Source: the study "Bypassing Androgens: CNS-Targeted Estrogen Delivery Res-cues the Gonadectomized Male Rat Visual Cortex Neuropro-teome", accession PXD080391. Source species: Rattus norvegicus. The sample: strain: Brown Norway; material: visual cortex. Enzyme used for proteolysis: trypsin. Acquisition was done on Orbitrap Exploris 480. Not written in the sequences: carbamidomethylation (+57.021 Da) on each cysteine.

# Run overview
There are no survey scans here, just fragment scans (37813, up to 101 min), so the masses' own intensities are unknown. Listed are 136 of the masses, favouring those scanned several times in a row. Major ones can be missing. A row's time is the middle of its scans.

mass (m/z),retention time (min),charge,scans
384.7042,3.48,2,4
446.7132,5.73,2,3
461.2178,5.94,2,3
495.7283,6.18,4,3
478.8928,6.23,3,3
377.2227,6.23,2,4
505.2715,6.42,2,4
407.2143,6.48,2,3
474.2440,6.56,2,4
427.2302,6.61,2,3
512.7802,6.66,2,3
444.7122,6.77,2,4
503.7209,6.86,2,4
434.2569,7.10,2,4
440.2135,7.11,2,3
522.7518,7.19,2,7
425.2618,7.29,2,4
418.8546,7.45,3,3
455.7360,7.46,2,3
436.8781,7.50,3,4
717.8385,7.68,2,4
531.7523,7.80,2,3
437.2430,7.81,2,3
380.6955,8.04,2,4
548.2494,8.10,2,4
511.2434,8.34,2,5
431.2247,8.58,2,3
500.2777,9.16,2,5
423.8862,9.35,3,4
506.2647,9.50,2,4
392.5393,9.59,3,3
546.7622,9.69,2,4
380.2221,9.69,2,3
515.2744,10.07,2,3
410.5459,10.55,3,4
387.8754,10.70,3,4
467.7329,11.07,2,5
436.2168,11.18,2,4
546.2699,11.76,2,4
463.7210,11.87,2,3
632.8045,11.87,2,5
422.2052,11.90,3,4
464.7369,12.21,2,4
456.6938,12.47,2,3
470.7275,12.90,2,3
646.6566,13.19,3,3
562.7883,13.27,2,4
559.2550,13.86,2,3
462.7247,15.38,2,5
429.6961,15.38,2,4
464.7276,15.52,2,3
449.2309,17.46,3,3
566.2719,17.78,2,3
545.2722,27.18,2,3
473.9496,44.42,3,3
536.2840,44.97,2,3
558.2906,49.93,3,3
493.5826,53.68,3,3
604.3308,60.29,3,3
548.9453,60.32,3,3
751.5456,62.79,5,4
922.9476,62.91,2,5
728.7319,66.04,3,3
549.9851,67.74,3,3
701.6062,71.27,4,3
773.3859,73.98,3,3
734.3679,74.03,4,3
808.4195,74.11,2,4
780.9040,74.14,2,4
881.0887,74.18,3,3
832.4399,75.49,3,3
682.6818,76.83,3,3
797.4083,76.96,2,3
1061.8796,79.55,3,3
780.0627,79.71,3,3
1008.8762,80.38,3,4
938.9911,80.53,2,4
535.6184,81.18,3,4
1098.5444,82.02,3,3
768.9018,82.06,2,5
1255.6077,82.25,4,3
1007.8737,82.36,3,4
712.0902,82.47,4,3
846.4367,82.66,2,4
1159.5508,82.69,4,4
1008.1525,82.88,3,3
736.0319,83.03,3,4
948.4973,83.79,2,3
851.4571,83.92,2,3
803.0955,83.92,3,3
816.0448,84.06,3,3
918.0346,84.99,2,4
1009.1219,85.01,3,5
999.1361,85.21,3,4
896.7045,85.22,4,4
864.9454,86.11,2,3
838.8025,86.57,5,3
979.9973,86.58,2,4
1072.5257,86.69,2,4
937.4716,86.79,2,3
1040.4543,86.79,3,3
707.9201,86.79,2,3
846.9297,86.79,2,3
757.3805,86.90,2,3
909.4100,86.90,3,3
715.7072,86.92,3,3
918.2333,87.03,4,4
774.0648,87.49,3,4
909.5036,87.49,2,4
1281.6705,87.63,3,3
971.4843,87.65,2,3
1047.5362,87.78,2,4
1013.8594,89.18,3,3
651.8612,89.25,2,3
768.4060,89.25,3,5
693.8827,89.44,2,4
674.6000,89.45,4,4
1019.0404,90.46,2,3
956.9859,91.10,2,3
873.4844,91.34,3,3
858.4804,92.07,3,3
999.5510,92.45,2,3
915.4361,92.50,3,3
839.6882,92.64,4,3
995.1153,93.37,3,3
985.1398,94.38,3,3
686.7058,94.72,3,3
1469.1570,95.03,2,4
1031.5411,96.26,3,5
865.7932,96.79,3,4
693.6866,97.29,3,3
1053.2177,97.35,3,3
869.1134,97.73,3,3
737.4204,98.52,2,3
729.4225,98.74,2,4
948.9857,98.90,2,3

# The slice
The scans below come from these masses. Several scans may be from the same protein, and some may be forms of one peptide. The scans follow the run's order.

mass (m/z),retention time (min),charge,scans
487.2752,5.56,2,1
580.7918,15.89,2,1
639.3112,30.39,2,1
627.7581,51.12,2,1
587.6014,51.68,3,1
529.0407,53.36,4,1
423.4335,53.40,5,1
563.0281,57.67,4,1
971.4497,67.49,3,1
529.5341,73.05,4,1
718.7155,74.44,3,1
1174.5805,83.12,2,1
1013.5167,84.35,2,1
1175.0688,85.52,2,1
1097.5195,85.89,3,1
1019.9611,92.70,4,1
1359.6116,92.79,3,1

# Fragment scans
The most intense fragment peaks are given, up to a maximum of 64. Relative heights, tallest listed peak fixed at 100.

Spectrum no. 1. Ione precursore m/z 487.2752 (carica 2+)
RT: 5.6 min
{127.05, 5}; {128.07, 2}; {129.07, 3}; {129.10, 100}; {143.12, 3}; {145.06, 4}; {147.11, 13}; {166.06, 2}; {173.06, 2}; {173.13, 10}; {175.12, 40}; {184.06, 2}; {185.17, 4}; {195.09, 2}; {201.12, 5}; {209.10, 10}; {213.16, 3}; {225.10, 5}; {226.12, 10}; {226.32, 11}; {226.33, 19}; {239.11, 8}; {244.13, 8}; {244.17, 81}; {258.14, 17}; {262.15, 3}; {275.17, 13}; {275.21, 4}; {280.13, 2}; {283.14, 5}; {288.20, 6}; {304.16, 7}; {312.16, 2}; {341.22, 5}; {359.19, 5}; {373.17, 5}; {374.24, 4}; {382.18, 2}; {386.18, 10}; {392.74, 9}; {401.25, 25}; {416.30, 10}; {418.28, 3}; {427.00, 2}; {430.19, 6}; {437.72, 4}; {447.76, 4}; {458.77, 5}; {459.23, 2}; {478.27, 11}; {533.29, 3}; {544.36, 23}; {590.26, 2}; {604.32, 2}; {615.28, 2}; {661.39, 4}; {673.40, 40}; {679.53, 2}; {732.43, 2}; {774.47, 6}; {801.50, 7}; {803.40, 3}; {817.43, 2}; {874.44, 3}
Assigned peaks:
175.12 → y1 +R
288.20 → y2 +L
416.30 → y3 +K
544.36 → y4 +Q
673.40 → y5 +E
801.50 → y6 +K
401.25 → y6^2
458.77 → y7^2 +D
173.06 → b2 +GD
430.19 → b4 +KE
392.74 → y6-NH3^2
283.14 → b3-H2O
145.06 → a2
478.27 → prec-H2O^2
373.17 → int(DKE)
Call: GDKEQKLR, high

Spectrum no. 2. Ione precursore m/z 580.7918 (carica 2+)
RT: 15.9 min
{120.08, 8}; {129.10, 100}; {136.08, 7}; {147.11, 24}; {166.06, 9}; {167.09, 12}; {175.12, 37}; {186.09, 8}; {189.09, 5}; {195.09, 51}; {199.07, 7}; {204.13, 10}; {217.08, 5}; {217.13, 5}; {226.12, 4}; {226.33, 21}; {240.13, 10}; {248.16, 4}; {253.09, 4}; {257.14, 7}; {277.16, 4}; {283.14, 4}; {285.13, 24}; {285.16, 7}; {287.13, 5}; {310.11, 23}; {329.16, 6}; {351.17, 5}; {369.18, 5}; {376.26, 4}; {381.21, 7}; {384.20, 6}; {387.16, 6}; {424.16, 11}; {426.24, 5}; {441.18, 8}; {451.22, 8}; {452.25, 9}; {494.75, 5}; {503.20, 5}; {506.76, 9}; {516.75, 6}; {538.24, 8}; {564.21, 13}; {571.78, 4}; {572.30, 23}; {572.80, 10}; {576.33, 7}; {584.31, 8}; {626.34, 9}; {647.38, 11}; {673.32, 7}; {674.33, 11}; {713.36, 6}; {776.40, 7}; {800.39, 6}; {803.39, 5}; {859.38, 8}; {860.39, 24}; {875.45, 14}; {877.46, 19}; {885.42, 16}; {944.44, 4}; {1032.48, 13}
Assigned peaks:
175.12 → y1 +R
626.34 → y6
885.42 → y9 +GSD
1032.48 → y10 +F
516.75 → y10^2
120.08 → imm(F)
Call: KFGSDHTGVGR, fairly high or FHVEEEGKGK selected as M+1, very low
More than one peptide fits the precursor and some of the fragments.
Probably co-isolated: QGVTEAAEKTK/2 at m/z 581.31, with y1 147.11, b2 186.09, y2 248.16, b3 285.16, y3 376.26, y5 576.33, y6 647.38, y8 877.46

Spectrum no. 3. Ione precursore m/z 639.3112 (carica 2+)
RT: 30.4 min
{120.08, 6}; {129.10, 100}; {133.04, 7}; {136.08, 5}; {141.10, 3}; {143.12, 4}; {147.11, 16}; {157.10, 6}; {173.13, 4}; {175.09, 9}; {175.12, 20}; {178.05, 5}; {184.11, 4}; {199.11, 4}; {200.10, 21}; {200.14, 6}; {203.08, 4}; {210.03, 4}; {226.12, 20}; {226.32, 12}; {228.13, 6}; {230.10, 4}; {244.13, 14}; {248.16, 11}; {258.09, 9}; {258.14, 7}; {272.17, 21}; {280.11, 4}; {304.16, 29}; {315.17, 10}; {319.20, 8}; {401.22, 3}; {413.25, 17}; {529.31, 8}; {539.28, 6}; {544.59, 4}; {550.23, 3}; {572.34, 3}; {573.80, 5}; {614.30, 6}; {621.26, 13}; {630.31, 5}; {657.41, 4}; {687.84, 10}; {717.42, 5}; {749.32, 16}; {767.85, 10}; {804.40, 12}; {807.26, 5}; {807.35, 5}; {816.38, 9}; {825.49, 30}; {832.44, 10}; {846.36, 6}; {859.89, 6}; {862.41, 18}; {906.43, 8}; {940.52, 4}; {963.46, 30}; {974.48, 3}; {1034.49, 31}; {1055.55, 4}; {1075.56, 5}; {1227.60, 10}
Assigned peaks:
175.12 → y1 +R
304.16 → y2 +E
550.23 → y4 +MD
621.26 → y5 +A
749.32 → y6 +Q
862.41 → y7 +L
963.46 → y8 +T
1034.49 → y9 +A
244.13 → b2 +DK
315.17 → b3 +A
226.12 → b2-H2O
630.31 → prec-H2O^2
Call: DKATLQAMDER, high

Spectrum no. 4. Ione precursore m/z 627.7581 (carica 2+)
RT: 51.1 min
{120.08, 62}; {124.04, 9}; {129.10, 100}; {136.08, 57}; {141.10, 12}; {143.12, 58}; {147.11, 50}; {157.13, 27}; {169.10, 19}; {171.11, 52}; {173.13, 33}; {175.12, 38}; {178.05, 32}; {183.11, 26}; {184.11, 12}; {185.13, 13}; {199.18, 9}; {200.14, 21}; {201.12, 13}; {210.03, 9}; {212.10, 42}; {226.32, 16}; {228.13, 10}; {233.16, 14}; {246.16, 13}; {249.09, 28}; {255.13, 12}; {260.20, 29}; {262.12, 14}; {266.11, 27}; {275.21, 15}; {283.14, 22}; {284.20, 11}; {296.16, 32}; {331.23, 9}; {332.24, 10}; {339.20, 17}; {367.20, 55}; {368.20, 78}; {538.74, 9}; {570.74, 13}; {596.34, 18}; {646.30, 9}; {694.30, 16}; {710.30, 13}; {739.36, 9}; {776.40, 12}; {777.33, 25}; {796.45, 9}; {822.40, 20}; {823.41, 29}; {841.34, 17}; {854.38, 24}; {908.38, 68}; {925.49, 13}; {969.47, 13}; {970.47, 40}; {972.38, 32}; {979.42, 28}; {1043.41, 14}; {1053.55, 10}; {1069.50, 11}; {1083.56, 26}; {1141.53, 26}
Assigned peaks:
175.12 → y1 +R
694.30 → y5
841.34 → y6 +M[Oxidation]
972.38 → y7 +M
1043.41 → y8 +A
570.74 → y9^2 +P
212.10 → b2 +NP
283.14 → b3 +A
908.38 → y7-CH4SO
979.42 → y8-CH4SO
538.74 → y9-CH4SO^2
266.11 → b3-NH3
184.11 → a2
Call: NPAMM[Oxidation]QEMMR, low or NPAMMQEM[Oxidation]MR, very low or NPAMMQEMM[Oxidation]R, very low
Too few site-determining ions to place the modification firmly.

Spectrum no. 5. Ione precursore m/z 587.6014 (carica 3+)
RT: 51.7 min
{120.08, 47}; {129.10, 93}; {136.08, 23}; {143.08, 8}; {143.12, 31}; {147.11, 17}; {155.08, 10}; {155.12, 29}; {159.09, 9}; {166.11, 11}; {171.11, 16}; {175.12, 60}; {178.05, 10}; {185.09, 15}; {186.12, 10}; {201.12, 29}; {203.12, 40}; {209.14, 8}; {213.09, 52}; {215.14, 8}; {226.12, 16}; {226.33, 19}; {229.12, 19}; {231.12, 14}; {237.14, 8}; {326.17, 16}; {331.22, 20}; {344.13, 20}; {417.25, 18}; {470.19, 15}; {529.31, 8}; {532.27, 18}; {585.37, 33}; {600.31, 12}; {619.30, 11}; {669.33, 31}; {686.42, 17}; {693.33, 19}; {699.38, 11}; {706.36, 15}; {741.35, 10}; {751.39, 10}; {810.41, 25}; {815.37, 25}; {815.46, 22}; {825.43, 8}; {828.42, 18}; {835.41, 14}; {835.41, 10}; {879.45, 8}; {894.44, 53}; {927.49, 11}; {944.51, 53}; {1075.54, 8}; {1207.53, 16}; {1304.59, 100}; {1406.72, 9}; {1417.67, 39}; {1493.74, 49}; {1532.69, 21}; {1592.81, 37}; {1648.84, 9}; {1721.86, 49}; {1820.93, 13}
Assigned peaks:
175.12 → y1 +R
331.22 → y2 +R
166.11 → y2^2
706.36 → y5 +PYD
835.41 → y6 +E
1207.53 → y10
1304.59 → y11 +P
1417.67 → y12 +L
1532.69 → y13 +D
815.37 → y14^2 +P
344.13 → b3 +MPD
226.12 → int(PGA)
326.17 → int(PDL)
470.19 → int(PGAED)
136.08 → imm(Y)
Call: MPDLPGAEDEPYDRR, high

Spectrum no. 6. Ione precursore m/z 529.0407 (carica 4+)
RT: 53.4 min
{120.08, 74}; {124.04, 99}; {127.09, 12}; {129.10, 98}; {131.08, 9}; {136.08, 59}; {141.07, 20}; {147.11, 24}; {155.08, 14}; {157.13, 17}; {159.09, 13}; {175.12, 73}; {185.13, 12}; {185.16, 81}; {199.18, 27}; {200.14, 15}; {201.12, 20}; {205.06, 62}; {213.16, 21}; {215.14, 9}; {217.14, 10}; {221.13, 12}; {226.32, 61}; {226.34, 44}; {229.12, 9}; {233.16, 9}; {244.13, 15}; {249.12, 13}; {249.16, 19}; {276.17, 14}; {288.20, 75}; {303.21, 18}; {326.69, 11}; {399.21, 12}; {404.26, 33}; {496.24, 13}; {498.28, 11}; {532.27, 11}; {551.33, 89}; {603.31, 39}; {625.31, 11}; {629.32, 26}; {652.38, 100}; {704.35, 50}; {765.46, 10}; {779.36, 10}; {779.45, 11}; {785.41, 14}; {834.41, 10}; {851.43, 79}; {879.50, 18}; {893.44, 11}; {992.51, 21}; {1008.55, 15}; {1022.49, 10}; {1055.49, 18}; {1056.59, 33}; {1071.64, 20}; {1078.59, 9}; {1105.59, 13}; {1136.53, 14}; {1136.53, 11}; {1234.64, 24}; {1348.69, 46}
Assigned peaks:
175.12 → y1 +R
303.21 → y2 +K
404.26 → y3 +T
551.33 → y4 +F
276.17 → y4^2
652.38 → y5 +T
326.69 → y5^2
765.46 → y6 +I
879.50 → y7 +N
1008.55 → y8 +E
213.16 → b2 +VI
992.51 → b9
1234.64 → b11 +LE
1348.69 → b12 +N
185.16 → a2
120.08 → imm(F)
Call: VIDKDGIHNLENITFTKR, high
Probably co-isolated: GM[Oxidation]FTAEDLR/2 at m/z 528.25, with b2 205.06, y2 288.20, y4 532.27, y5 603.31, y6 704.35, y7 851.43

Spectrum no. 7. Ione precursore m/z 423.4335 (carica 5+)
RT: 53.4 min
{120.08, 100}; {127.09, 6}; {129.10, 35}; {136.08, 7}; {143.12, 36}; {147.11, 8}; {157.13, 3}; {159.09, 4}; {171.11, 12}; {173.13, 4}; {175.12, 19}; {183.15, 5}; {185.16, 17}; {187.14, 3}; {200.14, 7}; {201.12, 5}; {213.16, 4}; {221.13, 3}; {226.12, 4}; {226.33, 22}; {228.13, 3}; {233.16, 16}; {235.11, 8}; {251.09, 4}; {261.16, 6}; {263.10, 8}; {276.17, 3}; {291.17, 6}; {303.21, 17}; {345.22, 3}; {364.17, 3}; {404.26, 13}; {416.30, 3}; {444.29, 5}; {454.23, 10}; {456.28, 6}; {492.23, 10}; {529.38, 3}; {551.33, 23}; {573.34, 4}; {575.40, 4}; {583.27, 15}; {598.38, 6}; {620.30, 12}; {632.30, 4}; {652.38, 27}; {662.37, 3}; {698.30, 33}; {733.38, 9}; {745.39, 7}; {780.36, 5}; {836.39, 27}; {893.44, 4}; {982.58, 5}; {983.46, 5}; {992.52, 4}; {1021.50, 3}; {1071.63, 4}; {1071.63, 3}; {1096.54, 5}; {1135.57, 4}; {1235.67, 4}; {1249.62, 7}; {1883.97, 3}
Same neutral mass as scan 6, at another charge and at about the same time. The peaks in common include scan 6's b2, b9, y1, y2, y3, y4, y4^2 and y5.
Assigned peaks:
175.12 → y1 +R
303.21 → y2 +K
404.26 → y3 +T
551.33 → y4 +F
276.17 → y4^2
652.38 → y5 +T
1235.67 → y10
213.16 → b2 +VI
992.52 → b9
1883.97 → y16-NH3
185.16 → a2
120.08 → imm(F)
Call: VIDKDGIHNLENITFTKR, high

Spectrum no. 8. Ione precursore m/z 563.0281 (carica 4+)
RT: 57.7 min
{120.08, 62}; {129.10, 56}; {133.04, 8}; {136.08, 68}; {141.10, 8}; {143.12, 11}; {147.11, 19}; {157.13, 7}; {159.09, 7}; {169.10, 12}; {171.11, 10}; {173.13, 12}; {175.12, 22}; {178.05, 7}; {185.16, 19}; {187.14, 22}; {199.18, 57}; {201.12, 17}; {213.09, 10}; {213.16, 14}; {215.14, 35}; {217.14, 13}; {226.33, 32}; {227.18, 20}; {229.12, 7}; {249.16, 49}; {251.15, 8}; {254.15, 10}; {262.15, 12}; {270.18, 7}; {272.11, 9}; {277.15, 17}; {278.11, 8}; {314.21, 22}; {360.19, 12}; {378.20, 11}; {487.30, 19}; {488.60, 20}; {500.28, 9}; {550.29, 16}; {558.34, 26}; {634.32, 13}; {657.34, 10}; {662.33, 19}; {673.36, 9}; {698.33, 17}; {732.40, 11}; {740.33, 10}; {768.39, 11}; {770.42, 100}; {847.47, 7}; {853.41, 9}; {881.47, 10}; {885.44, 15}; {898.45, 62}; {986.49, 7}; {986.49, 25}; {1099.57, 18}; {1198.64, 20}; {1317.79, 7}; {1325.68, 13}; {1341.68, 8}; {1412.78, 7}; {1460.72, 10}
Assigned peaks:
147.11 → y1 +K
657.34 → y5
201.12 → b2 +LS
129.10 → y1-H2O
768.39 → y6-NH3
254.15 → b3-H2O
173.13 → a2
120.08 → imm(F)
133.04 → imm(C(cam))
Call: LSAIPVSAFCDSESKPHFEK, low
Probably co-isolated: LYTLVLTDPDAPSRK/3 at m/z 563.65, with b2 277.15, b3 378.20, y4 487.30, y5 558.34, y6 673.36, y7 770.42, y8 885.44, y9 986.49, y10 1099.57, y11 1198.64, y13 1412.78

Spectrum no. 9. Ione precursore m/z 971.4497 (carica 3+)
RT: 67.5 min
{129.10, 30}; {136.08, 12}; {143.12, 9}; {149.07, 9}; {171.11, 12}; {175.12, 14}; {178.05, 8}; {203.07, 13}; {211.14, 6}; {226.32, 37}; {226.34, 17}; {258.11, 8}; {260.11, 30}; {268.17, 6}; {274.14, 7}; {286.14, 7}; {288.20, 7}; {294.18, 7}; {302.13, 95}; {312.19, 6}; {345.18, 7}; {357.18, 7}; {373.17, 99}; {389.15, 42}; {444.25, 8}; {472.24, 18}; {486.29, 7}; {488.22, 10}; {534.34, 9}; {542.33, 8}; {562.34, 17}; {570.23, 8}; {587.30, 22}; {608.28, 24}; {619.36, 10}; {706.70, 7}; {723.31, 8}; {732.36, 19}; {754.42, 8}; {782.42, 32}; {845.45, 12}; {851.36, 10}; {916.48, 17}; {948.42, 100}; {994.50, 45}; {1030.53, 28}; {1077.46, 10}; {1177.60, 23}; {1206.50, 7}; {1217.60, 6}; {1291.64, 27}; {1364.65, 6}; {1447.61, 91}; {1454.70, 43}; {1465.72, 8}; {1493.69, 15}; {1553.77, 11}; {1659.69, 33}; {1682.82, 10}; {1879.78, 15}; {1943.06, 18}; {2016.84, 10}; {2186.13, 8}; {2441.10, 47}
Assigned peaks:
175.12 → y1 +R
608.28 → y5
723.31 → y6 +D
851.36 → y8 +GA
948.42 → y9 +P
1077.46 → y10 +E
1206.50 → y11 +E
1447.61 → y14 +PGS
1659.69 → y16 +PD
1879.78 → y18 +GY
2016.84 → y19 +H
2441.10 → y23
203.07 → b2 +SD
302.13 → b3 +V
373.17 → b4 +A
472.24 → b5 +V
274.14 → a3
345.18 → a4
444.25 → a5
143.12 → int(VA-CO)
171.11 → int(VA)
211.14 → int(PL)
268.17 → int(AVP)
286.14 → int(DVA)
294.18 → int(PLT-H2O)
312.19 → int(PLT)
562.34 → int(PLTLH)
136.08 → imm(Y)
Call: SDVAVPLTLHGYPDPGSEEPGADCSVSR, high

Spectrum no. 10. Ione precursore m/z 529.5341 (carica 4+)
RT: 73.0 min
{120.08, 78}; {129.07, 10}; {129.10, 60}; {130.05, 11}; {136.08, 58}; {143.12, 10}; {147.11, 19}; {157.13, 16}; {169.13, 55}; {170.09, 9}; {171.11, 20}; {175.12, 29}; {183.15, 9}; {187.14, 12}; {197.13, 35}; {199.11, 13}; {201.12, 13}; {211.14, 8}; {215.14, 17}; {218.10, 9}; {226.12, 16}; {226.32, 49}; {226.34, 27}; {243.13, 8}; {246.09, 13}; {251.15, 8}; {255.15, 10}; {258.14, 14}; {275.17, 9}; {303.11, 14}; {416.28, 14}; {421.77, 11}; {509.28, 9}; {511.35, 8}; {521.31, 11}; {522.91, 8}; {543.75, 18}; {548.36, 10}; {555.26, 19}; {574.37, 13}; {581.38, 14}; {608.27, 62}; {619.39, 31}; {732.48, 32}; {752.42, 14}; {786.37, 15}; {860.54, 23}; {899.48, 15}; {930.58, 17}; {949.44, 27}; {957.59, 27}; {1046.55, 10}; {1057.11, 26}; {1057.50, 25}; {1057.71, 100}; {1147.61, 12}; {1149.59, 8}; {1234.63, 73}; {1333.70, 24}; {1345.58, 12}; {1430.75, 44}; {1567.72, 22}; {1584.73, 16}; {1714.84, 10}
Assigned peaks:
147.11 → y1 +K
275.17 → y2 +Q
509.28 → y4 +PH
255.15 → y4^2
752.42 → y6 +SR
899.48 → y7 +F
1046.55 → y8 +F
1147.61 → y9 +T
1234.63 → y10 +S
1333.70 → y11 +V
1430.75 → y12 +P
246.09 → b2 +NM
303.11 → b3 +G
129.10 → y1-H2O
258.14 → y2-NH3
555.26 → b6-NH3
218.10 → a2
120.08 → imm(F)
Call: NMGLVGIPVSTFFSRPHQK, high

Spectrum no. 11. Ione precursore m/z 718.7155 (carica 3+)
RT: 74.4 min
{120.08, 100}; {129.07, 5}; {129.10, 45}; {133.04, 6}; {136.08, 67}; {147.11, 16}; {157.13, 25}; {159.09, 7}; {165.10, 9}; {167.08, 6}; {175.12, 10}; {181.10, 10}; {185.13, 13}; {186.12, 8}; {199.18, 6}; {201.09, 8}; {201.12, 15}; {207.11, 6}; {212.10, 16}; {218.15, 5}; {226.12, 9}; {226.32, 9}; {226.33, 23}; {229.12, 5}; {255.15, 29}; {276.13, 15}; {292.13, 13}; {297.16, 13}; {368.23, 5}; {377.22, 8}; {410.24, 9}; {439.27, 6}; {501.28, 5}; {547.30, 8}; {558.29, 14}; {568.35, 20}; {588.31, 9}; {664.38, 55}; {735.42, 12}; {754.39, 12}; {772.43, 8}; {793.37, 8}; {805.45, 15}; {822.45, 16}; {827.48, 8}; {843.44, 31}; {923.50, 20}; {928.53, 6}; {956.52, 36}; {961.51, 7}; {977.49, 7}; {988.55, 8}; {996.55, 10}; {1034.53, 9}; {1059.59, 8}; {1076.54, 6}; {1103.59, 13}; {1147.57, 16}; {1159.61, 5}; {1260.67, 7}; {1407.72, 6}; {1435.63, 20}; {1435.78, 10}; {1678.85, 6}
Assigned peaks:
255.15 → y2 +HV
368.23 → y3 +L
439.27 → y4 +A
664.38 → y6 +PQ
735.42 → y7 +A
822.45 → y8 +S
923.50 → y9 +T
377.22 → b3 +KFT
588.31 → b5 +PN
843.44 → b8 +PSA
956.52 → b9 +I
1103.59 → b10 +F
1034.53 → y10-NH3
754.39 → b7-H2O
928.53 → a9
297.16 → int(APQ)
410.24 → int(PQAL)
547.30 → int(PQALH)
120.08 → imm(F)
Call: KFTPNPSAIFQTSAPQALHV, high
Probably co-isolated: ALYQAEAFIADFKQPNEAK/3 at m/z 718.70, with y1 147.11, b2 185.13, y2 218.15, y5 558.29, y8 961.51, y9 1076.54, y10 1147.57, y11 1260.67, y12 1407.72, y15 1678.85

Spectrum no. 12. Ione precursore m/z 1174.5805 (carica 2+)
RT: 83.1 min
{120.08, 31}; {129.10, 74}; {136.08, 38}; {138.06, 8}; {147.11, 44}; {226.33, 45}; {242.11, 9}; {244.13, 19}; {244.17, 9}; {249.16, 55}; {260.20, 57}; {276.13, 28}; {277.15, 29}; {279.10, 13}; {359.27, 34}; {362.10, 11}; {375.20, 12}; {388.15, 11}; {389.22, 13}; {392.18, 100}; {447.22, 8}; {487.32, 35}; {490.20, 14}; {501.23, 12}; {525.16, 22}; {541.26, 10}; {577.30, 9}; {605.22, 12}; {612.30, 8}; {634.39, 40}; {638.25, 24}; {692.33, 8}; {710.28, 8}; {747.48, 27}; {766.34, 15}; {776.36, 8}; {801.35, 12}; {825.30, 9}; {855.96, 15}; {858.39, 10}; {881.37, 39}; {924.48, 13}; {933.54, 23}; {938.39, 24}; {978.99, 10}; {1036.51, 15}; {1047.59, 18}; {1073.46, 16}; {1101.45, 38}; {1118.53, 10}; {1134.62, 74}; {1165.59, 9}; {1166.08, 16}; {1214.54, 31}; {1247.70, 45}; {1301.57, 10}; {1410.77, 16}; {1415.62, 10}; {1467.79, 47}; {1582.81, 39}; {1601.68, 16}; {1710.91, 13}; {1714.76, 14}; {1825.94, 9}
Assigned peaks:
147.11 → y1 +K
260.20 → y2 +L
359.27 → y3 +V
487.32 → y4 +Q
634.39 → y5 +F
747.48 → y6 +L
933.54 → y8 +GE
1047.59 → y9 +N
1134.62 → y10 +S
1247.70 → y11 +I
1410.77 → y12 +Y
1467.79 → y13 +G
1582.81 → y14 +D
1710.91 → y15 +K
855.96 → y15^2
1825.94 → y16 +D
978.99 → y17^2 +M
1036.51 → y18^2 +D
277.15 → b2 +IY
392.18 → b3 +D
638.25 → b5 +MD
766.34 → b6 +K
881.37 → b7 +D
938.39 → b8 +G
1101.45 → b9 +Y
1214.54 → b10 +I
1301.57 → b11 +S
1415.62 → b12 +N
1601.68 → b14 +GE
801.35 → b14^2
1714.76 → b15 +L
129.10 → y1-H2O
249.16 → a2
1073.46 → a9
244.13 → int(DK)
276.13 → int(FQ)
279.10 → int(YD)
362.10 → int(DMD)
375.20 → int(FQV)
388.15 → int(SNGE)
389.22 → int(LFQ)
447.22 → int(GELF)
490.20 → int(DMDK)
525.16 → int(YDMD)
120.08 → imm(F)
136.08 → imm(Y)
Call: IYDMDKDGYISNGELFQVLK, high

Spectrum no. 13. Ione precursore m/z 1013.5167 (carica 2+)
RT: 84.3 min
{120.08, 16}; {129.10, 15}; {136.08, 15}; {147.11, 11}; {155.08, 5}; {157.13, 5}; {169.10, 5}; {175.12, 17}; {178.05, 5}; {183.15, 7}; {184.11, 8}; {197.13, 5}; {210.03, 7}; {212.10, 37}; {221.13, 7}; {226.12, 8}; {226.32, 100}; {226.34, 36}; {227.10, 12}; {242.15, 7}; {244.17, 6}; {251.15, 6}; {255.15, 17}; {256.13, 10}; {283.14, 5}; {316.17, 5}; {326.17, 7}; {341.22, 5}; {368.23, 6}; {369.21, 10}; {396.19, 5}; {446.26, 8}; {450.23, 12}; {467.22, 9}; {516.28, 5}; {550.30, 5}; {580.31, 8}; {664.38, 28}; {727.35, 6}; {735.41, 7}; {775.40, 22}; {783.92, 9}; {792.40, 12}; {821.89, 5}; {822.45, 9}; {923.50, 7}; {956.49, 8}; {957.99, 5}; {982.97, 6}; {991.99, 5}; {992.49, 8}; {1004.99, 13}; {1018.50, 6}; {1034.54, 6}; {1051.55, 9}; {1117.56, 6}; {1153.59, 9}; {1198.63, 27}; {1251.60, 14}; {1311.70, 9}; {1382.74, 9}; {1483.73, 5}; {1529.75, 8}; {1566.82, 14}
Against scan 11, this peptide measures about 128.11 Da lighter. The peaks in common include scan 11's y2, y3, y6, y7, y8 and y9.
Assigned peaks:
255.15 → y2 +HV
368.23 → y3 +L
664.38 → y6 +PQA
735.41 → y7 +A
822.45 → y8 +S
923.50 → y9 +T
1051.55 → y10 +Q
1198.63 → y11 +F
1311.70 → y12 +I
1382.74 → y13 +A
1566.82 → y15 +PS
783.92 → y15^2
550.30 → y5-NH3
1034.54 → y10-NH3
775.40 → y15-NH3^2
221.13 → a2
1004.99 → prec-NH3^2
256.13 → int(PSA)
369.21 → int(PSAI)
396.19 → int(PNPS)
467.22 → int(PNPSA)
516.28 → int(PSAIF)
580.31 → int(PNPSAI)
120.08 → imm(F)
Call: FTPNPSAIFQTSAPQALHV, fairly high

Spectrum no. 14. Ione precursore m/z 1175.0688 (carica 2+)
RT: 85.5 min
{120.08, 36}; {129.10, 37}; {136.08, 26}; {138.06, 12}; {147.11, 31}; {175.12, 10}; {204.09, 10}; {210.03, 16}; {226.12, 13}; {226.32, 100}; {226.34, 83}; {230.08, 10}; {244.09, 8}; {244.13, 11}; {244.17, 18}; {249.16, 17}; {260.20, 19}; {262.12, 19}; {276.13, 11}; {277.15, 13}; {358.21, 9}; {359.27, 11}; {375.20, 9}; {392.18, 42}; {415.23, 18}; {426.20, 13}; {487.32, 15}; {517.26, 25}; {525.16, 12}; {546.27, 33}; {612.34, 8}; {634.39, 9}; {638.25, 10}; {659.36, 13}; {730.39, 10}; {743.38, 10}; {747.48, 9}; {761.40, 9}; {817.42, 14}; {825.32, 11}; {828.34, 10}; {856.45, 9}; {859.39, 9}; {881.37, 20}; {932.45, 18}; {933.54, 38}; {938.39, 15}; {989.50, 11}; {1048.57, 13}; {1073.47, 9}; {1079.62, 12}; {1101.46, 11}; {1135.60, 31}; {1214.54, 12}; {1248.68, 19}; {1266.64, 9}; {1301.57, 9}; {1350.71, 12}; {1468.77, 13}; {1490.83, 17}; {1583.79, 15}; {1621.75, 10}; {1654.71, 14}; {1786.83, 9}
Against scan 12, the neutral mass is about 0.98 Da heavier. Recurring here: scan 12's b11, y1, y2, y3, y4, y5, y6 and y8. Moved by the same mass: that scan's y9 to 1048.57, y10 to 1135.60, y11 to 1248.68, y13 to 1468.77, y14 to 1583.79.
Assigned peaks:
147.11 → y1 +K
260.20 → y2 +L
359.27 → y3 +V
487.32 → y4 +Q
634.39 → y5 +F
747.48 → y6 +L
933.54 → y8 +GE
1048.57 → y9 +N[Deamidated]
1135.60 → y10 +S
1248.68 → y11 +I
1468.77 → y13 +GY
1583.79 → y14 +D
856.45 → y15^2 +K
277.15 → b2 +IY
392.18 → b3 +D
638.25 → b5 +MD
881.37 → b7 +KD
938.39 → b8 +G
1101.46 → b9 +Y
1214.54 → b10 +I
1301.57 → b11 +S
129.10 → y1-H2O
249.16 → a2
1073.47 → a9
375.20 → int(FQV)
525.16 → int(YDMD)
120.08 → imm(F)
136.08 → imm(Y)
Call: IYDMDKDGYISN[Deamidated]GELFQVLK, high

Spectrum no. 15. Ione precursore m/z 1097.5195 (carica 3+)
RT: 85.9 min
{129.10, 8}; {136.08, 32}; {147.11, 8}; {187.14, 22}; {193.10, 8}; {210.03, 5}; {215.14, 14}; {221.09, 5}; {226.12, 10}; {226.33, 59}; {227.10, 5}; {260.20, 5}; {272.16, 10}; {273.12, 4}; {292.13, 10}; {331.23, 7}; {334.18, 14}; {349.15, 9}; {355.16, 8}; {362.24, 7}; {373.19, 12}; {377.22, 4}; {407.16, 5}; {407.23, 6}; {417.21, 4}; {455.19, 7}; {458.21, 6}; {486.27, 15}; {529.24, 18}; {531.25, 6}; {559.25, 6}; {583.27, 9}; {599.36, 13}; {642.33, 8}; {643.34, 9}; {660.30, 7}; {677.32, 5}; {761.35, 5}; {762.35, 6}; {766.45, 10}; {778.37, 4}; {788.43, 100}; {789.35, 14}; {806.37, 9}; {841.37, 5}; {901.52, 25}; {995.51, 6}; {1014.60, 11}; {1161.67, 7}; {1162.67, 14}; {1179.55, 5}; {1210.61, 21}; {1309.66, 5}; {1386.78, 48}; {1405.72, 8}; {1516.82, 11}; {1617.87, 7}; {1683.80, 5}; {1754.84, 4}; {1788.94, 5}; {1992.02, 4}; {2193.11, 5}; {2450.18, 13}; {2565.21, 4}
Assigned peaks:
147.11 → y1 +K
362.24 → y3 +SK
766.45 → y7
995.51 → y9 +ND
1210.61 → y11 +SQ
1309.66 → y12 +V
1683.80 → y15 +ENM
1754.84 → y16 +A
2450.18 → y22
2565.21 → y23 +D
215.14 → b2 +TL
272.16 → b3 +G
841.37 → b7
129.10 → y1-H2O
417.21 → b4-H2O
187.14 → a2
292.13 → int(GSF)
349.15 → int(GYQ)
355.16 → int(PEQ)
407.16 → int(QYD)
455.19 → int(YQY)
583.27 → int(PEQLD)
136.08 → imm(Y)
Call: TLGYQYDPEQLDLAENMVSQNDGSFISKK, fairly high
Probably co-isolated: LGYAGNTEPQFIIPSCIAIK/2 at m/z 1096.58, with y2 260.20, y3 331.23, b3 334.18, b7 677.32, y7 788.43, b8 806.37, y8 901.52, y9 1014.60, y10 1161.67, y12 1386.78

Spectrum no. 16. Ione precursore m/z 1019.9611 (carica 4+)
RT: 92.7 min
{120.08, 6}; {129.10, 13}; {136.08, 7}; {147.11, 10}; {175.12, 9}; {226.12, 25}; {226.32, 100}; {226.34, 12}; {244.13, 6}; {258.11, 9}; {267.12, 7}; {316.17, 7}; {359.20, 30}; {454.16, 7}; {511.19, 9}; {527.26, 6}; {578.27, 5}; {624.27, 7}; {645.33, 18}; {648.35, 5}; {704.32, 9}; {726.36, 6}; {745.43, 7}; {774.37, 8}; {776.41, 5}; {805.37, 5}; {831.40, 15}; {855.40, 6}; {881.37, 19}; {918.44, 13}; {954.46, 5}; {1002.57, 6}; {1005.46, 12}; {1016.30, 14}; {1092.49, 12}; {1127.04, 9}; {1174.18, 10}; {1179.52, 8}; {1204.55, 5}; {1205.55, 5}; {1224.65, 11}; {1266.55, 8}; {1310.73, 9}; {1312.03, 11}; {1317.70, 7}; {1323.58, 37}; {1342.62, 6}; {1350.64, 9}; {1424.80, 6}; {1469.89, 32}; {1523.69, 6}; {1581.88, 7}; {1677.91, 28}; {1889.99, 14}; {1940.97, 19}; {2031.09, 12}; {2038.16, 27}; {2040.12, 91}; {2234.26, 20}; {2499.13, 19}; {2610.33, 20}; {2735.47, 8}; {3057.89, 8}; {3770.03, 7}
Assigned peaks:
175.12 → y1 +R
359.20 → y3 +PS
645.33 → y6 +GTQ
774.37 → y7 +E
831.40 → y8 +G
918.44 → y9 +S
1005.46 → y10 +S
1092.49 → y11 +S
1179.52 → y12 +S
1266.55 → y13 +S
1323.58 → y14 +G
1523.69 → y16 +TV
511.19 → b4
624.27 → b5 +I
881.37 → b7 +QE
267.12 → a2
226.12 → int(VGS-H2O)
244.13 → int(VGS)
316.17 → int(PFA)
527.26 → int(PMLNA)
120.08 → imm(F)
136.08 → imm(Y)
Call: MYTDIQEPMLNAAQEQFGGNPFATVGSSSSSGEGTQPSR, fairly high

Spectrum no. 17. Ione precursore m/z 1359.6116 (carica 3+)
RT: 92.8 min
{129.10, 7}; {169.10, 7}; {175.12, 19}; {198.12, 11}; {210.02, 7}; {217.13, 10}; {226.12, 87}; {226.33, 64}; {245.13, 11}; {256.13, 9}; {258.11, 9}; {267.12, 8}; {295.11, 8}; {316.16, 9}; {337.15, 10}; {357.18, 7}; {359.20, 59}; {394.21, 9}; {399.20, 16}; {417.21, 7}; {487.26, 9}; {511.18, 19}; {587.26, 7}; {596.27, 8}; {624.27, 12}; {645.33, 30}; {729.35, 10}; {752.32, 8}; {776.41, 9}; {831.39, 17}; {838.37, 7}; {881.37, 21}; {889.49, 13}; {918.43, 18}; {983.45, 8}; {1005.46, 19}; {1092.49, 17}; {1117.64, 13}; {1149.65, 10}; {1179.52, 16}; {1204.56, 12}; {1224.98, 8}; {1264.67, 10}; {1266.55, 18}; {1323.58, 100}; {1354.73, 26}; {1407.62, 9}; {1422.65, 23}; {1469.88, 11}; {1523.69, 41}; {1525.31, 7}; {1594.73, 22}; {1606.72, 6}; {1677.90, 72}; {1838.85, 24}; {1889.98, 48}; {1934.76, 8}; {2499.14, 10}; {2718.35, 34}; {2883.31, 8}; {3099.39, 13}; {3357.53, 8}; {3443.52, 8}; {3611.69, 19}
Same neutral mass as scan 16, in a different charge state and at about the same time. Recurring here: that scan's y8, y9, y10, y11, y12, y13, y14 and y16.
Assigned peaks:
175.12 → y1 +R
359.20 → y3 +PS
487.26 → y4 +Q
645.33 → y6 +GT
831.39 → y8 +GE
918.43 → y9 +S
1005.46 → y10 +S
1092.49 → y11 +S
1179.52 → y12 +S
1266.55 → y13 +S
1323.58 → y14 +G
1422.65 → y15 +V
1523.69 → y16 +T
1594.73 → y17 +A
1838.85 → y19 +PF
3099.39 → y31
295.11 → b2 +MY
511.18 → b4 +TD
624.27 → b5 +I
752.32 → b6 +Q
881.37 → b7 +E
1407.62 → b12
1606.72 → b14 +AQ
245.13 → y2-NH3
267.12 → a2
596.27 → a5
198.12 → int(QP-CO)
226.12 → int(QP)
258.11 → int(QE)
316.16 → int(PFA)
357.18 → int(DIQ)
417.21 → int(PFAT)
Call: MYTDIQEPMLNAAQEQFGGNPFATVGSSSSSGEGTQPSR, high

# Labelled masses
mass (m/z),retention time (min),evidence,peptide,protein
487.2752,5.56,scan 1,GDKEQKLR,Ppp3r1
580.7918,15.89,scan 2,KFGSDHTGVGR,Shfl
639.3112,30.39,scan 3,DKATLQAMDER,Kyat1
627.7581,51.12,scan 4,NPAMM[Oxidation]QEMMR (site uncertain),Ubqln2
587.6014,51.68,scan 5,MPDLPGAEDEPYDRR,Kyat1
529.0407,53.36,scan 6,VIDKDGIHNLENITFTKR,Psmb2
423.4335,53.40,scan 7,VIDKDGIHNLENITFTKR,Psmb2
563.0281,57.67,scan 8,LSAIPVSAFCDSESKPHFEK (uncertain),"Kyat3, if the peptide is right"
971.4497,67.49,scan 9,SDVAVPLTLHGYPDPGSEEPGADCSVSR,Map6d1
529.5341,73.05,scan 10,NMGLVGIPVSTFFSRPHQK,Kyat1
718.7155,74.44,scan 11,KFTPNPSAIFQTSAPQALHV,Map6d1
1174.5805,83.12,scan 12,IYDMDKDGYISNGELFQVLK,Ppp3r1
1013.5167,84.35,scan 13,FTPNPSAIFQTSAPQALHV,Map6d1
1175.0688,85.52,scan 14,IYDMDKDGYISN[Deamidated]GELFQVLK,Ppp3r1
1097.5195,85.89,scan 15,TLGYQYDPEQLDLAENMVSQNDGSFISKK,Nectin1
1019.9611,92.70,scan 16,MYTDIQEPMLNAAQEQFGGNPFATVGSSSSSGEGTQPSR,Ubqln2
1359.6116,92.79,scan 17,MYTDIQEPMLNAAQEQFGGNPFATVGSSSSSGEGTQPSR,Ubqln2

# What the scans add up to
- Scans 1, 12 and 14: 2 peptides of Calcineurin subunit B type 1 (Ppp3r1, P63100). These scans cover residues 86-93 and 98-117 of its 170 residues.
- Scans 3, 5 and 10: 3 peptides of Kynurenine--oxoglutarate transaminase 1 (Kyat1, Q08415). These scans cover residues 351-365, 373-391 and 404-414 of its 423 residues.
- Scans 4, 16 and 17: 2 peptides of Ubiquilin 2 (Ubqln2, D4AA63). These scans cover residues 252-261 and 283-321 of its 638 residues.
- Scans 9, 11 and 13: 3 peptides of MAP6 domain containing 1 (Map6d1, A0ABK0L8G5). These scans cover residues 22-49 and 172-191 of its 191 residues.